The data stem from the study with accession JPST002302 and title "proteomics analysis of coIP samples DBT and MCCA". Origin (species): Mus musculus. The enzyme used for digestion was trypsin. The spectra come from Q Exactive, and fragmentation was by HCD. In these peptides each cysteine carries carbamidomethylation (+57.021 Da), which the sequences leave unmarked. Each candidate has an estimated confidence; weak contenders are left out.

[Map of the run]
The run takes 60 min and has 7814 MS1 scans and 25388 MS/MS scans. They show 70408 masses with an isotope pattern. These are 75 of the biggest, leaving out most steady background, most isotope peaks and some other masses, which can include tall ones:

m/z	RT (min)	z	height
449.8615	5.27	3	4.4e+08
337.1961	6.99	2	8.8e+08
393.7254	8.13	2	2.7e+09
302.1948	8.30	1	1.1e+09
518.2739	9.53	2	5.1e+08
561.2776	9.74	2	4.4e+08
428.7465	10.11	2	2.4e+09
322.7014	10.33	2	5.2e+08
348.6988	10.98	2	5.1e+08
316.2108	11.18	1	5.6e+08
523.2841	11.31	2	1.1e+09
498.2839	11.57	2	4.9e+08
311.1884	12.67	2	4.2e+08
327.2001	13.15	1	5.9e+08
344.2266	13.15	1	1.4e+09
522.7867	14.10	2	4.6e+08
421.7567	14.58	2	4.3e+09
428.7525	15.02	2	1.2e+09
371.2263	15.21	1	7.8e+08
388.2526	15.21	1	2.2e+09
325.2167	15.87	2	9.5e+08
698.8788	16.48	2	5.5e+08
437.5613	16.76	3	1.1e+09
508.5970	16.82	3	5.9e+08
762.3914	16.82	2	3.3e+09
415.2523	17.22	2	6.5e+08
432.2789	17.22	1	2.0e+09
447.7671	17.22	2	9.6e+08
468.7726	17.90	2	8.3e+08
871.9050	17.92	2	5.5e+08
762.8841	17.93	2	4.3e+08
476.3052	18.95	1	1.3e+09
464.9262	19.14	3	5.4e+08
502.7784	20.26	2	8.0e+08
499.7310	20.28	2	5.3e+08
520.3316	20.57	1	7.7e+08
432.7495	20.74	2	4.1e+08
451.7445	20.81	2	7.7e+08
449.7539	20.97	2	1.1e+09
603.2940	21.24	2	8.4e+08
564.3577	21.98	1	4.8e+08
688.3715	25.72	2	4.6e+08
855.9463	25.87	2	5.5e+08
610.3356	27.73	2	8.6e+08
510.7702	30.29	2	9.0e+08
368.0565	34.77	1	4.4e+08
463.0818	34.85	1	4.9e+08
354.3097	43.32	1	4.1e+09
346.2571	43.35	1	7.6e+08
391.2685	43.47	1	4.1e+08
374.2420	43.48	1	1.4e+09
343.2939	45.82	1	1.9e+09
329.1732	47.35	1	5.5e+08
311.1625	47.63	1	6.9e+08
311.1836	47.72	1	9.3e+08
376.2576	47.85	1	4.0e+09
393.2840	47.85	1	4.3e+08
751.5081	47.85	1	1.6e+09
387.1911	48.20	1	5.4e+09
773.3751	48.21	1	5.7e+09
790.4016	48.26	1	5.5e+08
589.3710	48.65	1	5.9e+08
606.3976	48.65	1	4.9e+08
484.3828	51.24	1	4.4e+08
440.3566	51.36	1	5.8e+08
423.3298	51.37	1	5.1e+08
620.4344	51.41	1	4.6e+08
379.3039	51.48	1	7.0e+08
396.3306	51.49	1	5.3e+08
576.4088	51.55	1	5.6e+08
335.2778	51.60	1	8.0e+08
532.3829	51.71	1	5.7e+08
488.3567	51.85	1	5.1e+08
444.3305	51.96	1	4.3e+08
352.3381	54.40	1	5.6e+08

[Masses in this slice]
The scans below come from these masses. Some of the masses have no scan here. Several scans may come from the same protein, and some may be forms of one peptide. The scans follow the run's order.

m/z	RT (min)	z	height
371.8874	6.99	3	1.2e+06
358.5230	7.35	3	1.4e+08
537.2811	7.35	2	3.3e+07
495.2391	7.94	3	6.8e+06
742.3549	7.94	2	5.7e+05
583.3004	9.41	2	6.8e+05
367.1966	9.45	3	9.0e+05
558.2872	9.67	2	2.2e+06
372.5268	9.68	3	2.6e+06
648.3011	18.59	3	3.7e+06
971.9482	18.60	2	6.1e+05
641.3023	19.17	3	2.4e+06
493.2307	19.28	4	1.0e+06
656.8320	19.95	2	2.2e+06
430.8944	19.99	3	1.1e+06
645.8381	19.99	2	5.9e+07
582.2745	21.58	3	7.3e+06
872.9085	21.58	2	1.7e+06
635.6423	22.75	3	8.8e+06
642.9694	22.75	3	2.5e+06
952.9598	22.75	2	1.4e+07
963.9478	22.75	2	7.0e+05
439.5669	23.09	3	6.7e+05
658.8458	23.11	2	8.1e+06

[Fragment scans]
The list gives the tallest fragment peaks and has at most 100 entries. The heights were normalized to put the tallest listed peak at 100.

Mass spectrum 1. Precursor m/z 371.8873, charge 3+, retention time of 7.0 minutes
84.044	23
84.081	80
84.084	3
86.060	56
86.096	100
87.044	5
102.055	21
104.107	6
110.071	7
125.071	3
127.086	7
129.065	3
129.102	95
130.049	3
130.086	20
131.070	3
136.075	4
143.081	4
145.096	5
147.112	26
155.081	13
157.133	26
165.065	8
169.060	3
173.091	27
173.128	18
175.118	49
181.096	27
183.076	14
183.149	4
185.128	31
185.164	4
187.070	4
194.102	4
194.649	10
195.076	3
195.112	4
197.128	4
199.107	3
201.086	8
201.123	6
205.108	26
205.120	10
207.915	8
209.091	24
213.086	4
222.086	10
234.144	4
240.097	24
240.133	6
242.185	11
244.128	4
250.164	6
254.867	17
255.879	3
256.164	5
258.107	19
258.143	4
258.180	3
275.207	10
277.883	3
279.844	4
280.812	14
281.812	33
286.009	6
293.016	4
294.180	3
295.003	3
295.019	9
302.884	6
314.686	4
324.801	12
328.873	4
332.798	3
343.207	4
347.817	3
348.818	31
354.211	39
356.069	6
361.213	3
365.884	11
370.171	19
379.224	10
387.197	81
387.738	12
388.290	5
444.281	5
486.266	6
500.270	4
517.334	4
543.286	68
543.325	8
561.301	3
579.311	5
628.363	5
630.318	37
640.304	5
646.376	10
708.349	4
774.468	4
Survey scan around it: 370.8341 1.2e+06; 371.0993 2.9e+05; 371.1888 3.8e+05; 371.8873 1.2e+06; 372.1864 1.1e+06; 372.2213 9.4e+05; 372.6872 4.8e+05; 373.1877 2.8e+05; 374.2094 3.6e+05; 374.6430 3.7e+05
Explained peaks: 84.044 immonium E-H2O, 84.081 immonium K-NH3, 86.096 immonium L/I, 102.055 a1, 129.102 y1-H2O, 130.086 y1-NH3, 147.112 y1, 194.649 y3 2+, 199.107 a2, 209.091 b2-H2O, 250.164 y4-H2O 2+, 258.180 y2-NH3, 275.207 y2, 314.686 y5-H2O 2+, 328.873 y8 3+, 365.884 p-H2O 3+, 379.224 y6-NH3 2+, 387.738 y6 2+, 388.290 y3, 444.281 y7 2+, 500.270 internal IKEE, 517.334 y4, 579.311 b5-H2O, 628.363 y5-H2O, 646.376 y5, 708.349 b6-H2O, 774.468 y6
Peptide: EPIKEELKK
Reliability: secure
Source protein: Isoform 2 of Aspartyl/asparaginyl beta-hydroxylase (Asph, Q8BSY0-2) (or a close relative)

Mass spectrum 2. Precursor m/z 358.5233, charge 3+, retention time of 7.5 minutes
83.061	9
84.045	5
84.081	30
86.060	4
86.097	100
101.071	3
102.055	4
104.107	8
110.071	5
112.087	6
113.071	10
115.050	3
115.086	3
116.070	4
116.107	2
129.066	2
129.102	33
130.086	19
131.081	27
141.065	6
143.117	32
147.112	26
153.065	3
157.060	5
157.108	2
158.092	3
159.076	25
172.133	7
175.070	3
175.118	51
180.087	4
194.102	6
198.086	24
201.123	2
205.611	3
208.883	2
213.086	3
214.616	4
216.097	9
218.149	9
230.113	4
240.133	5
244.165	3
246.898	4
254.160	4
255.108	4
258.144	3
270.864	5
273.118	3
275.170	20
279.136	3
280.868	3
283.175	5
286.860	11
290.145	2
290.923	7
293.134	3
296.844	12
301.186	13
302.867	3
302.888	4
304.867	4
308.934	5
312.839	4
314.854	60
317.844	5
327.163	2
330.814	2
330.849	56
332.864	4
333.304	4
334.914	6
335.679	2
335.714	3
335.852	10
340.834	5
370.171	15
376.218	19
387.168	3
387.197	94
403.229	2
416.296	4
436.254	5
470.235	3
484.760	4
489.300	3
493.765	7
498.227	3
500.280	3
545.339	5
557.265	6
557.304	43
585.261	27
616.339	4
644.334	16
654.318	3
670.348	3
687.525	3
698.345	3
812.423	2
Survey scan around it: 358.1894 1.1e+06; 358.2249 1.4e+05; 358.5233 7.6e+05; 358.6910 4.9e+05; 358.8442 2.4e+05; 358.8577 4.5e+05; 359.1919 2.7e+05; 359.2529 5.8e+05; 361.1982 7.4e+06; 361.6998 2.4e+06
Explained peaks: 84.045 immonium E-H2O, 84.081 immonium K-NH3, 86.097 immonium L/I, 102.055 immonium E, 112.087 immonium R-NH3, 129.102 y1-H2O, 130.086 y1-NH3, 147.112 y1, 175.070 a2, 180.087 b3 2+, 201.123 y2-NH3, 218.149 y2, 230.113 internal TGA, 258.144 y3-NH3, 275.170 y3, 293.134 b5 2+, 376.218 y4, 436.254 y8 2+, 484.760 y9-H2O 2+, 489.300 y5, 493.765 y9 2+, 498.227 internal DRPE, 557.265 a5, 585.261 b5, 670.348 a6, 698.345 b6
Peptide: SDRPELTGAK
Reliability: secure
Source protein: Electron transfer flavoprotein subunit alpha, mitochondrial (Etfa, Q99LC5)

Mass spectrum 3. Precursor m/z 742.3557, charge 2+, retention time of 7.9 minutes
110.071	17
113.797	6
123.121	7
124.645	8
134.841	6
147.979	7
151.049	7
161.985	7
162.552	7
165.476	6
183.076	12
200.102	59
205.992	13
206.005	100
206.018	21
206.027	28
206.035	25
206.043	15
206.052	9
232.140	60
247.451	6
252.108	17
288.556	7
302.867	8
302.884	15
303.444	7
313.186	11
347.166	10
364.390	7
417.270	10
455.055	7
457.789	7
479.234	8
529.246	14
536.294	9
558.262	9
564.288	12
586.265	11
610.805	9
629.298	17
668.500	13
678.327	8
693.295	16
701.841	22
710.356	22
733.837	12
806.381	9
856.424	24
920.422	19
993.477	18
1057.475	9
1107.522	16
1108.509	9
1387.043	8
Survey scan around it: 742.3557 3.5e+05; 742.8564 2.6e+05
Explained peaks: 110.071 immonium H, 183.076 b2-NH3, 200.102 b2, 232.140 y2, 313.186 b3, 347.166 y3, 479.234 internal INHN, 529.246 y9 2+, 536.294 a5, 558.262 y5-CH4SO, 564.288 b5, 586.265 y10 2+, 629.298 y6-CH4SO, 678.327 b6, 693.295 y6, 710.356 p-CH4SO 2+, 733.837 p-NH3 2+, 806.381 y7, 856.424 y8-CH4SO, 920.422 y8, 993.477 y9-CH4SO, 1057.475 y9, 1107.522 y10-CH4SO
Peptide: AQINHNIAM(+15.99)QN(+0.98)GR
Reliability: secure
Source protein: Myozenin-2 (Myoz2, Q9JJW5)

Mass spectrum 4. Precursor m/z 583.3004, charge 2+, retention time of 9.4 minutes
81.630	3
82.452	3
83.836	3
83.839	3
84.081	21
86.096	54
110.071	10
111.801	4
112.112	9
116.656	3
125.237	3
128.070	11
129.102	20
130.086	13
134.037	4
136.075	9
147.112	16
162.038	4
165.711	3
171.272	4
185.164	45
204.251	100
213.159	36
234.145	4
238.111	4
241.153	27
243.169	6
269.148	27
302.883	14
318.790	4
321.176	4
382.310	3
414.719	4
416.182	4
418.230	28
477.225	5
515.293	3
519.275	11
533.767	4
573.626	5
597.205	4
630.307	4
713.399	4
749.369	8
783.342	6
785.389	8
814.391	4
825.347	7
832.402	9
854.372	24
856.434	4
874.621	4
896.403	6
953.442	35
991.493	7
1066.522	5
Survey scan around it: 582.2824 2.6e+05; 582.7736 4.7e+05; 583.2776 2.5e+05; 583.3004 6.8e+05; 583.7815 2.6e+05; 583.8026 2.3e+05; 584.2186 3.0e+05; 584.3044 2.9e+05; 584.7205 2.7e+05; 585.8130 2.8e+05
Explained peaks: 84.081 immonium K-NH3, 86.096 immonium L/I, 110.071 immonium H, 129.102 y1-H2O, 130.086 y1-NH3, 136.075 immonium Y, 147.112 y1, 185.164 a2, 213.159 b2, 477.225 y8 2+, 533.767 y9 2+, 783.342 y6, 785.389 b7, 854.372 y7, 856.434 b8, 953.442 y8, 1066.522 y9
Peptide: VLVAQHDAYK plus a sodium ion in place of a proton (+21.982 Da), site not determined
Reliability: probable
Source protein: Electron transfer flavoprotein subunit alpha, mitochondrial (Etfa, Q99LC5)

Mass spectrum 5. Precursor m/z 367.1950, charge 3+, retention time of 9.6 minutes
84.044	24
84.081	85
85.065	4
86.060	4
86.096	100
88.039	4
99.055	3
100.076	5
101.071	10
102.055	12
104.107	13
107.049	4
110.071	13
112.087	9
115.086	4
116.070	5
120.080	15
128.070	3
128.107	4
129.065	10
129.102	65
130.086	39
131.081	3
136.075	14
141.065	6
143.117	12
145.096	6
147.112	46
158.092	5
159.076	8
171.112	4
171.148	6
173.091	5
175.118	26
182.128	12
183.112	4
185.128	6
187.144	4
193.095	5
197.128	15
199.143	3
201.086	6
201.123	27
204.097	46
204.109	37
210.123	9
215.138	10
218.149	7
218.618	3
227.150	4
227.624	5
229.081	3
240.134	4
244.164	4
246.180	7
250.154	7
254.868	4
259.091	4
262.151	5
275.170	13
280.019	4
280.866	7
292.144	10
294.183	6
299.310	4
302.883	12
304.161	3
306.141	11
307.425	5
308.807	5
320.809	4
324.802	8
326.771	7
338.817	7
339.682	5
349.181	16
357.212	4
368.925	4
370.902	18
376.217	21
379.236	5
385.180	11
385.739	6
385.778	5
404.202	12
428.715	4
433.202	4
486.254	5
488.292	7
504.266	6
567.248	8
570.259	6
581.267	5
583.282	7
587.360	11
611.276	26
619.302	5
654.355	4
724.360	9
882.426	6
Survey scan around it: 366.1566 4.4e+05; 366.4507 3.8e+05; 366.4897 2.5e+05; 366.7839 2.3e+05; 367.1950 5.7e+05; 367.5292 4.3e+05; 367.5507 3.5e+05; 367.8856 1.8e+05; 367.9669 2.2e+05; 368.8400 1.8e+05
Compared with scan 2, the neutral mass is about 26.02 Da heavier. Shared peaks include scan 2's y1, y2, y3 and y4. Moved by the same mass, divided by the ion's charge: scan 2's b3 2+ to 193.095, b5 to 611.276, b5 2+ to 306.141, b6 to 724.360.
Explained peaks: 84.044 immonium E-H2O, 84.081 immonium K-NH3, 86.060 a1, 86.096 immonium L/I, 88.039 immonium D, 102.055 immonium E, 112.087 immonium R-NH3, 129.102 y1-H2O, 130.086 y1-NH3, 147.112 y1, 193.095 b3 2+, 201.086 a2, 201.123 y2-NH3, 218.149 y2, 229.081 b2, 275.170 y3, 306.141 b5 2+, 376.217 y4, 385.180 b3, 404.202 b7-H2O 2+, 433.202 b8-NH3 2+, 583.282 a5, 611.276 b5, 724.360 b6, 882.426 b8
Peptide: (+26.02)-SDRPELTGAK
Reliability: favoured
Source protein: Electron transfer flavoprotein subunit alpha, mitochondrial (Etfa, Q99LC5), if the peptide is right

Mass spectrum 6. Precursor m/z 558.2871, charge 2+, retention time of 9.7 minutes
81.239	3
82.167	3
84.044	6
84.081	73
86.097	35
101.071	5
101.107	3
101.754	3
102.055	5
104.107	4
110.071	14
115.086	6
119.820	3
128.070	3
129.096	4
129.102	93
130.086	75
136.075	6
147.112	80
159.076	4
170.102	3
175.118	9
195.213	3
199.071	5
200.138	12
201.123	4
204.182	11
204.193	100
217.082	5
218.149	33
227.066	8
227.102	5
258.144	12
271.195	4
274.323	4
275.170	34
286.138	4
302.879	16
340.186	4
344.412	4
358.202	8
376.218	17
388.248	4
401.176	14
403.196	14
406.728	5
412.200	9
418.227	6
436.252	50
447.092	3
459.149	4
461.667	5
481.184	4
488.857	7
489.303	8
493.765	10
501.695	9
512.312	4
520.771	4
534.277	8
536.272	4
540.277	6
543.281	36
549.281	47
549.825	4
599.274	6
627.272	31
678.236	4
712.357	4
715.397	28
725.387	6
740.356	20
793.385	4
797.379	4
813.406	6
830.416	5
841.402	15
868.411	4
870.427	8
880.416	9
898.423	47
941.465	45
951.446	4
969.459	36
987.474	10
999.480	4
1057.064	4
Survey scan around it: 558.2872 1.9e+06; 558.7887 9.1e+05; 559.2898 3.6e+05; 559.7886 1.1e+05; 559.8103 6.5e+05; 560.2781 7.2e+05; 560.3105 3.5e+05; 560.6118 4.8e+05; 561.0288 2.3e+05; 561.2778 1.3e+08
Against scan 2, the neutral mass is about 42.01 Da heavier. Shared peaks include that scan's y1, y2, y3, y4, y5, y8 2+ and y9 2+. Moved by the same mass: scan 2's b5 to 627.272, b6 to 740.356.
Explained peaks: 84.044 immonium E-H2O, 84.081 immonium K-NH3, 86.097 immonium L/I, 101.107 immonium K, 102.055 a1, 129.102 y1-H2O, 130.086 y1-NH3, 147.112 y1, 159.076 internal TG, 200.138 y2-H2O, 201.123 y2-NH3, 217.082 a2, 218.149 y2, 227.066 b2-H2O, 227.102 internal PE, 258.144 y3-NH3, 275.170 y3, 340.186 internal PEL, 358.202 y7 2+, 376.218 y4, 401.176 b3, 412.200 b7-H2O 2+, 436.252 y8 2+, 489.303 y5, 493.765 y9 2+, 549.281 p-H2O 2+, 599.274 a5, 627.272 b5, 712.357 a6, 715.397 y7, 740.356 b6, 813.406 a7, 841.402 b7, 870.427 a8, 880.416 b8-H2O, 898.423 b8, 941.465 a9, 951.446 b9-H2O, 969.459 b9
Peptide: (+42.01)-SDRPELTGAK
Reliability: probable
Source protein: Electron transfer flavoprotein subunit alpha, mitochondrial (Etfa, Q99LC5)

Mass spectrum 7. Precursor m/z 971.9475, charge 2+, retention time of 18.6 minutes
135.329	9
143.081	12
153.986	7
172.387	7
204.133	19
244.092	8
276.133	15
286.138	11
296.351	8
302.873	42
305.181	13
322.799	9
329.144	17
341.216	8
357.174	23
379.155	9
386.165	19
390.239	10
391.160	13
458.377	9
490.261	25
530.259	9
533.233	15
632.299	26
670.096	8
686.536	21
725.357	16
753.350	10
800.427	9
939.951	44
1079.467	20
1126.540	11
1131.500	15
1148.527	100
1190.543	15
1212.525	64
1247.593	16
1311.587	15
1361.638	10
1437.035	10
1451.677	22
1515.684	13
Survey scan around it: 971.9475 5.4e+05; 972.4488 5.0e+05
Explained peaks: 143.081 b2, 204.133 y2, 244.092 internal DAG, 276.133 internal AGF, 286.138 internal AVD, 305.181 y3, 357.174 b4, 391.160 internal DAGF, 490.261 y5, 632.299 b7, 800.427 y8-CH4SO, 939.951 p-CH4SO 2+, 1079.467 b11, 1148.527 y11-CH4SO, 1212.525 y11, 1247.593 y12-CH4SO, 1311.587 y12, 1451.677 y14-CH4SO, 1515.684 y14
Peptide: AAVDAGFVPNDM(+15.99)QVGQTGK with a sodium ion in place of a proton (+21.982 Da); the site is not settled
Reliability: probable
Source protein: Electron transfer flavoprotein subunit alpha, mitochondrial (Etfa, Q99LC5)

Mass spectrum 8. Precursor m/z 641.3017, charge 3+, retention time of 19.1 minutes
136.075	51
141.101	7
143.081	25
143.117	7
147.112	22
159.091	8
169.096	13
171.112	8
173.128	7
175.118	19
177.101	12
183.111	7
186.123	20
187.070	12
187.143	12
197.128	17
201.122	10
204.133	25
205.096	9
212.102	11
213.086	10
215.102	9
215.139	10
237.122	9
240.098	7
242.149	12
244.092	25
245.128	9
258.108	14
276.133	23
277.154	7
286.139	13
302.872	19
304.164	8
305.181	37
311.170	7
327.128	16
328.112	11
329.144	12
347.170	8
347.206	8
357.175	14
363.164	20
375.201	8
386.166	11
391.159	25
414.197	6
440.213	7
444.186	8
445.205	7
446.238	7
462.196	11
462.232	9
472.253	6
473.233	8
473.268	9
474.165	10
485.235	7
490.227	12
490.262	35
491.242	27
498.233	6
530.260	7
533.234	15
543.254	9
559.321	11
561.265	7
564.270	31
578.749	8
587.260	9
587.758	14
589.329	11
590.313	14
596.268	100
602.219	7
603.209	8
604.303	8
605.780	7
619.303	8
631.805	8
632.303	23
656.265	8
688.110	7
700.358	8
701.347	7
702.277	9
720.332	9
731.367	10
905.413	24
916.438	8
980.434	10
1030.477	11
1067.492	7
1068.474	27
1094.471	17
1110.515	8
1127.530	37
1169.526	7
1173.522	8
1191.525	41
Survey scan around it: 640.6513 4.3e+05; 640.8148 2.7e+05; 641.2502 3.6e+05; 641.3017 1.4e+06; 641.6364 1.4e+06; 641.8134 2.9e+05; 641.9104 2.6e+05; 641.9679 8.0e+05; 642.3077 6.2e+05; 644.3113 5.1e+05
Against scan 7, this peptide measures about 21.00 Da lighter. Shared peaks include that scan's b2, b4, b7, y2 and y3. Shifted by that mass: scan 7's y11 to 1191.525.
Explained peaks: 143.081 b2, 147.112 y1, 186.123 y2-H2O, 204.133 y2, 237.122 y5-H2O 2+, 242.149 b3, 244.092 internal DAG, 276.133 internal AGF, 286.139 internal AVD, 304.164 internal GFV, 305.181 y3, 311.170 internal VPN, 327.128 internal PND, 357.175 b4, 375.201 internal AGFV, 391.159 internal DAGF, 414.197 internal QVGQ(+0.98), 473.233 y5-H2O, 474.165 internal PNDM(+15.99), 485.235 b6, 491.242 y5, 564.270 y11-CH4SO 2+, 587.260 y11-H2O 2+, 587.758 y11-NH3 2+, 590.313 y6, 596.268 y11 2+, 602.219 internal PNDM(+15.99)Q, 604.303 a7, 632.303 b7, 700.358 y7-H2O, 701.347 y7-NH3, 731.367 b8, 916.438 y9-CH4SO, 980.434 y9, 1030.477 y10-CH4SO, 1094.471 y10, 1127.530 y11-CH4SO, 1173.522 y11-H2O, 1191.525 y11
Peptide: AAVDAGFVPNDM(+15.99)QVGQ(+0.98)TGK
Reliability: uncertain
Next best: AAVDAGFVPN(+0.98)DM(+15.99)QVGQTGK (outside chance); AAVDAGFVPNDM(+15.99)Q(+0.98)VGQTGK (outside chance)
The doubt is over which residue is modified.
Source protein: Electron transfer flavoprotein subunit alpha, mitochondrial (Etfa, Q99LC5)

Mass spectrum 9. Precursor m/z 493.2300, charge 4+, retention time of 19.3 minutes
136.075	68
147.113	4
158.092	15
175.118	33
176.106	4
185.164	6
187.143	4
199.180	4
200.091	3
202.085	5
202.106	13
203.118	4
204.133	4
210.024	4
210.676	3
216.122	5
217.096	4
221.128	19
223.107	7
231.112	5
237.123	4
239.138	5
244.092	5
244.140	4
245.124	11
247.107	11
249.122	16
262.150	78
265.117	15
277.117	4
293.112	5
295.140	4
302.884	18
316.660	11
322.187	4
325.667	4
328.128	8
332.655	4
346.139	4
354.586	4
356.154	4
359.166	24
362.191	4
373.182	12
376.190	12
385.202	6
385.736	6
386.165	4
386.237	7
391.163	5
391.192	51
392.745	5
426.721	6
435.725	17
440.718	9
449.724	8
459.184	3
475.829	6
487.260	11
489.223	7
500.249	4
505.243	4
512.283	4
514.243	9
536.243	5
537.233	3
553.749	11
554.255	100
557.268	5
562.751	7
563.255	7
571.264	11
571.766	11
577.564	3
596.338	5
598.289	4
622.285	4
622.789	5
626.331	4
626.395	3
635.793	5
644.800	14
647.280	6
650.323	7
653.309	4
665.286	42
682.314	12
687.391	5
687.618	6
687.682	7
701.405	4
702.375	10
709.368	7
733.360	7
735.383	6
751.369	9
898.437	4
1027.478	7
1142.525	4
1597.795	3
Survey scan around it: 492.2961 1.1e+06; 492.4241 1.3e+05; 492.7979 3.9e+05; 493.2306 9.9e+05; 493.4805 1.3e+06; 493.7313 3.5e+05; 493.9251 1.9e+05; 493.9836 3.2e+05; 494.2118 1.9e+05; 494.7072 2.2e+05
Explained peaks: 136.075 immonium Y, 158.092 y1-NH3, 175.118 y1, 221.128 internal TF-CO, 231.112 internal TF-H2O, 237.123 internal YT-CO, 244.092 internal EN, 244.140 b2, 245.124 y2-NH3, 247.107 internal YT-H2O, 249.122 internal TF, 262.150 y2, 265.117 internal YT, 277.117 internal FE, 293.112 internal YE, 316.660 b5-H2O 2+, 325.667 b5 2+, 332.655 y5-H2O 2+, 359.166 b3, 373.182 y3-H2O, 376.190 b6 2+, 391.163 internal FEN, 391.192 y3, 440.718 b7-H2O 2+, 449.724 b7 2+, 487.260 b4, 505.243 b8-H2O 2+, 514.243 b8 2+, 536.243 y4-H2O, 537.233 y4-NH3, 554.255 y4, 562.751 b9-NH3 2+, 563.255 b9-NH3 2+ M+1, 571.264 b9 2+, 571.766 b9 2+ M+1, 635.793 b10-H2O 2+, 644.800 b10 2+, 650.323 b5, 665.286 y5-NH3, 682.314 y5, 733.360 b6-H2O, 751.369 b6, 898.437 b7, 1027.478 b8
Peptide: RSDKYTFENFQYESR
Reliability: secure
Source protein: Myozenin-2 (Myoz2, Q9JJW5)

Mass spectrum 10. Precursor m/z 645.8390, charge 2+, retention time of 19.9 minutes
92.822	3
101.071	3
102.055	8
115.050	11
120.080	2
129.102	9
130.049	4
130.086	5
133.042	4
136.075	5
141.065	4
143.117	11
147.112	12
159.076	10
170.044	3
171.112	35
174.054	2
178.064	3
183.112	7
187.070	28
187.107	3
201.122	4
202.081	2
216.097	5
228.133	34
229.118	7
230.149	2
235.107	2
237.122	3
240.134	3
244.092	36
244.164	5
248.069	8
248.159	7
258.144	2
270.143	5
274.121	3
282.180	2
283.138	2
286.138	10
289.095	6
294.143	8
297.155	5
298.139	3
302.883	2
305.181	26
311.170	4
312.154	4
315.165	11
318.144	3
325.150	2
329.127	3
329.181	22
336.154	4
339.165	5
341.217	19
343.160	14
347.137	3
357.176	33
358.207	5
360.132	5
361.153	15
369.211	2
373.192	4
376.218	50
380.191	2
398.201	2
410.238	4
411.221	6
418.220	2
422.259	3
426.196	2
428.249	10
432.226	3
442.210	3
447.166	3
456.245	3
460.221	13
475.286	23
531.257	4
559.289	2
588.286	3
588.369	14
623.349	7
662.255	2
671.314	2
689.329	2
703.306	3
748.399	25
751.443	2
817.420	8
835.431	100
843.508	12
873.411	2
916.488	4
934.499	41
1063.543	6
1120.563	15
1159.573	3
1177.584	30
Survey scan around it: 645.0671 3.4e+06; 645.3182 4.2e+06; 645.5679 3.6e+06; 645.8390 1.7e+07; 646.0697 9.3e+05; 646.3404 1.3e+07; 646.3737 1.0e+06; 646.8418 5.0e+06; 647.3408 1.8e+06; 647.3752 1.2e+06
Explained peaks: 102.055 immonium E, 115.050 internal GG, 129.102 y1-H2O, 130.086 y1-NH3, 133.042 immonium C(cam), 141.065 internal GT-H2O, 143.117 a2, 147.112 y1, 159.076 internal GT, 171.112 b2, 187.070 internal GE, 187.107 internal VS, 201.122 internal EV-CO, 228.133 b3, 229.118 internal EV, 230.149 y2-H2O, 244.092 internal GGE, 248.069 internal SC, 248.159 y2, 274.121 internal CL, 286.138 internal GEV, 305.181 y3, 329.127 internal VSC-H2O, 329.181 a4, 339.165 b4-H2O, 341.217 internal LVAG, 343.160 internal GGEV, 347.137 internal VSC, 357.176 b4, 358.207 y4-H2O, 361.153 internal SCL, 373.192 internal CLV, 376.218 y4, 418.220 y8 2+, 428.249 a5, 456.245 b5, 460.221 internal VSCL, 475.286 y5, 588.369 y6, 703.306 b7, 748.399 y7, 817.420 y8-H2O, 835.431 y8, 916.488 y9-H2O, 934.499 y9, 1063.543 y10, 1120.563 y11, 1159.573 y12-H2O, 1177.584 y12
Peptide: LGGEVSCLVAGTK
Reliability: secure
Source protein: Electron transfer flavoprotein subunit alpha, mitochondrial (Etfa, Q99LC5)

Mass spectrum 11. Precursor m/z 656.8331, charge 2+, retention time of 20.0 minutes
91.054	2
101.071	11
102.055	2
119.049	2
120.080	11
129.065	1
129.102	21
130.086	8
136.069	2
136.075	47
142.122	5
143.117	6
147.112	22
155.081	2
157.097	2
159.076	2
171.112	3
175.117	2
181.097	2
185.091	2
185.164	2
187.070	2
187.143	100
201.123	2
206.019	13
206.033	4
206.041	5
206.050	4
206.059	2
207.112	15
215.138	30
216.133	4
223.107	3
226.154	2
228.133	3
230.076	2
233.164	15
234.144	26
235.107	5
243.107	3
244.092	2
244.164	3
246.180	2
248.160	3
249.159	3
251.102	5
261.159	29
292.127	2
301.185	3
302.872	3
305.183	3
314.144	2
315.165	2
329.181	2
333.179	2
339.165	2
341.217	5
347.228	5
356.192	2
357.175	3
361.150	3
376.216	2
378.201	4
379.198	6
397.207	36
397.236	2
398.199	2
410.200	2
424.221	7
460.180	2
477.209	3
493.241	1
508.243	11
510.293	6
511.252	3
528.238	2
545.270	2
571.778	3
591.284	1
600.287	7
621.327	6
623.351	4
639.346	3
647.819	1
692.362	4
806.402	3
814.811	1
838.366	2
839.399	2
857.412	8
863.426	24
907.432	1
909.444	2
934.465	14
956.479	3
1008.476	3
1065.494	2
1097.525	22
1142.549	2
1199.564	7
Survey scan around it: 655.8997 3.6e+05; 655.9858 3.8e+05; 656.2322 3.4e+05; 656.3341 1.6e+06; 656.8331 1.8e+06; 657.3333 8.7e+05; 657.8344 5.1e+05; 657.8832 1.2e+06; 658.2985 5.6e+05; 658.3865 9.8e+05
Explained peaks: none
Peptide: no reliable match

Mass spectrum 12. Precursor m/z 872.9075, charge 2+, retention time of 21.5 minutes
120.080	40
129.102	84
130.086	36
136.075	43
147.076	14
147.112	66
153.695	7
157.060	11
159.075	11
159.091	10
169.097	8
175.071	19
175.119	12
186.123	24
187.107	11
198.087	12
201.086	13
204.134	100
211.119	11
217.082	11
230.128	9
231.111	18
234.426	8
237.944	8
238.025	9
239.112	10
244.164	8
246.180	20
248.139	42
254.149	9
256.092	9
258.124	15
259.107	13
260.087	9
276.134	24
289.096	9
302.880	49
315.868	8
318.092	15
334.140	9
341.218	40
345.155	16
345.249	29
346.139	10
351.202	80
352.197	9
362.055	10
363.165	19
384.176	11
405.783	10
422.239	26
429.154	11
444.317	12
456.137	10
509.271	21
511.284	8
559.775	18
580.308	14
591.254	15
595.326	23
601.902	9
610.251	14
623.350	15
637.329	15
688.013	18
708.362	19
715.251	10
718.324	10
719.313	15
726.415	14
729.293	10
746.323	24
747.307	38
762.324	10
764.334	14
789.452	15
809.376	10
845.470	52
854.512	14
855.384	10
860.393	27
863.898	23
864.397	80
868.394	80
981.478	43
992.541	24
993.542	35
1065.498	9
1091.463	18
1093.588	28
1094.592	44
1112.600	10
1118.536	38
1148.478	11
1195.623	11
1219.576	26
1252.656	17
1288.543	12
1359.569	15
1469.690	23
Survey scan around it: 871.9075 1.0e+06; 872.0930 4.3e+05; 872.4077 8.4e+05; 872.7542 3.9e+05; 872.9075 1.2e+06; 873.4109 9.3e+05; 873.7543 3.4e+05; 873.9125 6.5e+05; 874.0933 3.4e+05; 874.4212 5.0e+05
Explained peaks: 120.080 immonium F, 129.102 y1-H2O, 130.086 y1-NH3, 136.075 immonium Y, 147.112 y1, 159.075 internal AS, 186.123 y2-H2O, 187.107 y2-NH3, 204.134 y2, 211.119 internal TH-CO, 239.112 internal TH, 248.139 a2, 258.124 b2-H2O, 259.107 b2-NH3, 276.134 b2, 289.096 internal CAG, 345.155 b3-H2O, 346.139 b3-NH3, 351.202 y3, 352.197 internal THI, 363.165 b3, 422.239 y4, 509.271 y5, 559.775 y11 2+, 580.308 y6, 610.251 b5-NH3, 637.329 y7, 708.362 y8, 746.323 b6-H2O, 747.307 b6-NH3, 764.334 b6, 860.393 b7-NH3, 863.898 p-H2O 2+, 864.397 p-NH3 2+, 868.394 y9, 981.478 y10, 1091.463 b9-NH3, 1118.536 y11, 1148.478 b10-NH3, 1219.576 y12, 1469.690 y14
Peptide: QFSYTHICAGASAFGK
Reliability: secure
Source protein: Electron transfer flavoprotein subunit alpha, mitochondrial (Etfa, Q99LC5)

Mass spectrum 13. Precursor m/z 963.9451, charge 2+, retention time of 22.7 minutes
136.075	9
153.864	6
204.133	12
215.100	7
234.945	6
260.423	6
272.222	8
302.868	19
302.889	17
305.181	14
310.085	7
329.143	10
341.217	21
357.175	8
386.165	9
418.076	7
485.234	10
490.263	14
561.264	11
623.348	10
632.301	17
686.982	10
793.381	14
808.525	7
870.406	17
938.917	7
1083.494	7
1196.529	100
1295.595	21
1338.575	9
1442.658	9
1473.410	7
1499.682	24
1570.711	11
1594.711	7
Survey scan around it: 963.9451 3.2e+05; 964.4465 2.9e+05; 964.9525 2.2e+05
Against scan 7, this peptide measures about 16.00 Da lighter. Shared peaks include that scan's b4, b7, y2, y3 and y5. Shifted by that mass: that scan's y11 to 1196.529, y12 to 1295.595, y14 to 1499.682.
Explained peaks: 204.133 y2, 215.100 internal VD, 305.181 y3, 357.175 b4, 485.234 b6, 490.263 y5, 632.301 b7, 1196.529 y11, 1295.595 y12, 1338.575 b13, 1442.658 y13, 1499.682 y14, 1570.711 y15
Peptide: AAVDAGFVPNDMQVGQTGK and a sodium ion in place of a proton (+21.982 Da), position not fixed by the fragments
Reliability: probable
Source protein: Electron transfer flavoprotein subunit alpha, mitochondrial (Etfa, Q99LC5)

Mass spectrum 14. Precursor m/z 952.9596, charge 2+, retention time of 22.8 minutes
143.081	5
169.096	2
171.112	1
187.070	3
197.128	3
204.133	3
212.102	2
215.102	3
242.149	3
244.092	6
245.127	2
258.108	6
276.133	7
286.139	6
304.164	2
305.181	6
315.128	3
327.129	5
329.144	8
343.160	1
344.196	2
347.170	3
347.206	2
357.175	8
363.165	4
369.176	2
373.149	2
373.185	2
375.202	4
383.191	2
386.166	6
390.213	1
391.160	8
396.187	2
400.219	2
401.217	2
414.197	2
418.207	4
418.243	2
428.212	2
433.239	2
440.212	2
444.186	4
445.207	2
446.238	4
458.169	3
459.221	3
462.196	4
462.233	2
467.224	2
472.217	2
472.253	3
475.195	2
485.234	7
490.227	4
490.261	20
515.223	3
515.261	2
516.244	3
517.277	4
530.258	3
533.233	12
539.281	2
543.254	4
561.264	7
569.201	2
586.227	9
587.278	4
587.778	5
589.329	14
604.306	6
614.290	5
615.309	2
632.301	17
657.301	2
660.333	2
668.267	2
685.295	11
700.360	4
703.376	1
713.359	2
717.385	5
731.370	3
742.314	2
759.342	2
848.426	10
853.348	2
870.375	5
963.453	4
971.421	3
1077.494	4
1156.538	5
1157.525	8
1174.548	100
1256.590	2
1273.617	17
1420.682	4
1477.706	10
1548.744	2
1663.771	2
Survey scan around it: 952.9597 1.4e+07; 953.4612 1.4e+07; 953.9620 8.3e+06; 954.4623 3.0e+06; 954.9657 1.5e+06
Compared with scan 13, this peptide measures about 21.97 Da lighter. Shared peaks include that scan's b4, b6, b7, y2, y3 and y5. Moved by the same mass: that scan's y11 to 1174.548, y12 to 1273.617, y13 to 1420.682, y14 to 1477.706, y15 to 1548.744.
Explained peaks: 143.081 b2, 171.112 internal AV, 187.070 internal DA, 197.128 internal VP, 204.133 y2, 212.102 internal PN, 215.102 internal VD, 242.149 b3, 244.092 internal DAG, 276.133 internal AGF, 286.139 internal AVD, 304.164 internal GFV, 305.181 y3, 327.129 internal PND, 343.160 internal VDAG, 344.196 internal FVP, 357.175 b4, 375.202 internal AGFV, 391.160 internal DAGF, 400.219 a5, 401.217 internal GFVP, 428.212 b5, 433.239 y4, 458.169 internal PNDM, 467.224 b6-H2O, 472.253 y5-H2O, 485.234 b6, 490.261 y5, 586.227 internal PNDMQ, 587.778 y11 2+, 589.329 y6, 604.306 a7, 614.290 b7-H2O, 632.301 b7, 685.295 internal PNDMQV, 700.360 y7-NH3, 703.376 a8, 713.359 b8-H2O, 717.385 y7, 731.370 b8, 848.426 y8, 963.453 y9, 1077.494 y10, 1156.538 y11-H2O, 1157.525 y11-NH3, 1174.548 y11, 1256.590 y12-NH3, 1273.617 y12, 1420.682 y13, 1477.706 y14, 1548.744 y15, 1663.771 y16
Peptide: AAVDAGFVPNDMQVGQTGK
Reliability: secure
Source protein: Electron transfer flavoprotein subunit alpha, mitochondrial (Etfa, Q99LC5)

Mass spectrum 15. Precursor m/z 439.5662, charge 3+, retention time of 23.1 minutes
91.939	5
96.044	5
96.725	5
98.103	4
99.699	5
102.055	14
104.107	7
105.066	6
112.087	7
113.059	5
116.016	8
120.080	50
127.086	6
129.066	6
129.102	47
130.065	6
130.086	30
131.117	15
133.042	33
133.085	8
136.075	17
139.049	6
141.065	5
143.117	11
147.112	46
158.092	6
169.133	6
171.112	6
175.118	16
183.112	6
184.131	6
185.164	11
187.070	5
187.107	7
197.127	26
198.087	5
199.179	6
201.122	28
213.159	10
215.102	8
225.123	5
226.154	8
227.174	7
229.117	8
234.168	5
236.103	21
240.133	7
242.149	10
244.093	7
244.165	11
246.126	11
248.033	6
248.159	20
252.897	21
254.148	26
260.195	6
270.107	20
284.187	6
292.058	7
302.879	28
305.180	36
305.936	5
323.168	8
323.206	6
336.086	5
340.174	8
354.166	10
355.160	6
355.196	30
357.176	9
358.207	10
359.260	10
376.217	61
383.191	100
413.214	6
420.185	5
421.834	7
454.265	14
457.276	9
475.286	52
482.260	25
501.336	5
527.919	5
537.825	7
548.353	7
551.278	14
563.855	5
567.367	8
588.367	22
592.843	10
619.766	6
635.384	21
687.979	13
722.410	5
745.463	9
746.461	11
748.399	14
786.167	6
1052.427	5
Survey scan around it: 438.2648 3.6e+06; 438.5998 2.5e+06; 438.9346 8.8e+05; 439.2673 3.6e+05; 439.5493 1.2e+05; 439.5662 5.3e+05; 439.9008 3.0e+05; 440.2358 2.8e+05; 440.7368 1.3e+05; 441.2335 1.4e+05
Relative to scan 10, the neutral mass is about 26.01 Da heavier. Recurring here: scan 10's y1, y2, y3, y4, y5, y6 and y7. Shifted by that mass: that scan's b2 to 197.127, b3 to 254.148, b4 to 383.191, b5 to 482.260.
Explained peaks: 102.055 immonium E, 129.102 y1-H2O, 130.086 y1-NH3, 133.042 immonium C(cam), 147.112 y1, 169.133 a2, 197.127 b2, 226.154 a3, 244.093 internal GGE, 248.159 y2, 254.148 b3, 305.180 y3, 355.196 a4, 358.207 y4-H2O, 376.217 y4, 383.191 b4, 454.265 a5, 457.276 y5-H2O, 475.286 y5, 482.260 b5, 551.278 b6-H2O, 588.367 y6, 748.399 y7
Peptide: (+26.02)-LGGEVSCLVAGTK
Reliability: probable
Source protein: Electron transfer flavoprotein subunit alpha, mitochondrial (Etfa, Q99LC5)

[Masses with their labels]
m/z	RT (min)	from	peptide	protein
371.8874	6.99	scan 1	EPIKEELKK	Asph (or a close relative)
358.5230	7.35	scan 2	SDRPELTGAK	Etfa
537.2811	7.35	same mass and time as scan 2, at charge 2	SDRPELTGAK	Etfa
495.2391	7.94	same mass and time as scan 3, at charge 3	AQINHNIAM(+15.99)QN(+0.98)GR	Myoz2
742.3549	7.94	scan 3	AQINHNIAM(+15.99)QN(+0.98)GR	Myoz2
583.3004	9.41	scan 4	VLVAQHDAYK + a sodium ion in place of a proton (+21.982 Da) (site open)	Etfa
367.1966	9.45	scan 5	(+26.02)-SDRPELTGAK (uncertain)	Etfa, if the peptide is right
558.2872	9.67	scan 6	(+42.01)-SDRPELTGAK	Etfa
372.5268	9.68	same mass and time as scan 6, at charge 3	(+42.01)-SDRPELTGAK	Etfa
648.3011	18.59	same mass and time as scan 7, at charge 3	AAVDAGFVPNDM(+15.99)QVGQTGK with a sodium ion in place of a proton (+21.982 Da) (unlocalised)	Etfa
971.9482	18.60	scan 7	AAVDAGFVPNDM(+15.99)QVGQTGK with a sodium ion in place of a proton (+21.982 Da) (unlocalised)	Etfa
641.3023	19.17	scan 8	AAVDAGFVPNDM(+15.99)QVGQ(+0.98)TGK (site uncertain)	Etfa
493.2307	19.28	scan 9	RSDKYTFENFQYESR	Myoz2
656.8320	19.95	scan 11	not assigned	-
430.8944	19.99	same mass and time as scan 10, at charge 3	LGGEVSCLVAGTK	Etfa
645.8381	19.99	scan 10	LGGEVSCLVAGTK	Etfa
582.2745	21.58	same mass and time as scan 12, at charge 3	QFSYTHICAGASAFGK	Etfa
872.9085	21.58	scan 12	QFSYTHICAGASAFGK	Etfa
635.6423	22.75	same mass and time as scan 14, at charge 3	AAVDAGFVPNDMQVGQTGK	Etfa
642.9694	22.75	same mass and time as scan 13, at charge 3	AAVDAGFVPNDMQVGQTGK, carrying a sodium ion in place of a proton (+21.982 Da) at an undetermined site	Etfa
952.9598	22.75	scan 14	AAVDAGFVPNDMQVGQTGK	Etfa
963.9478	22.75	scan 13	AAVDAGFVPNDMQVGQTGK with a sodium ion in place of a proton (+21.982 Da); the site is not settled	Etfa
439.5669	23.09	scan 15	(+26.02)-LGGEVSCLVAGTK	Etfa
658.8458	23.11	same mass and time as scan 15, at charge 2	(+26.02)-LGGEVSCLVAGTK	Etfa

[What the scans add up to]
- Scans 2, 4, 6, 7, 8, 10, 12, 13, 14 and 15: 5 peptides of Electron transfer flavoprotein subunit alpha, mitochondrial (Etfa, Q99LC5). These scans cover residues 47-59, 76-85, 102-117, 207-216 and 250-268 of its 333 residues. Scan 5 may belong here too.
- Scans 3 and 9: 2 peptides of Myozenin-2 (Myoz2, Q9JJW5). These scans cover residues 64-91 of its 264 residues.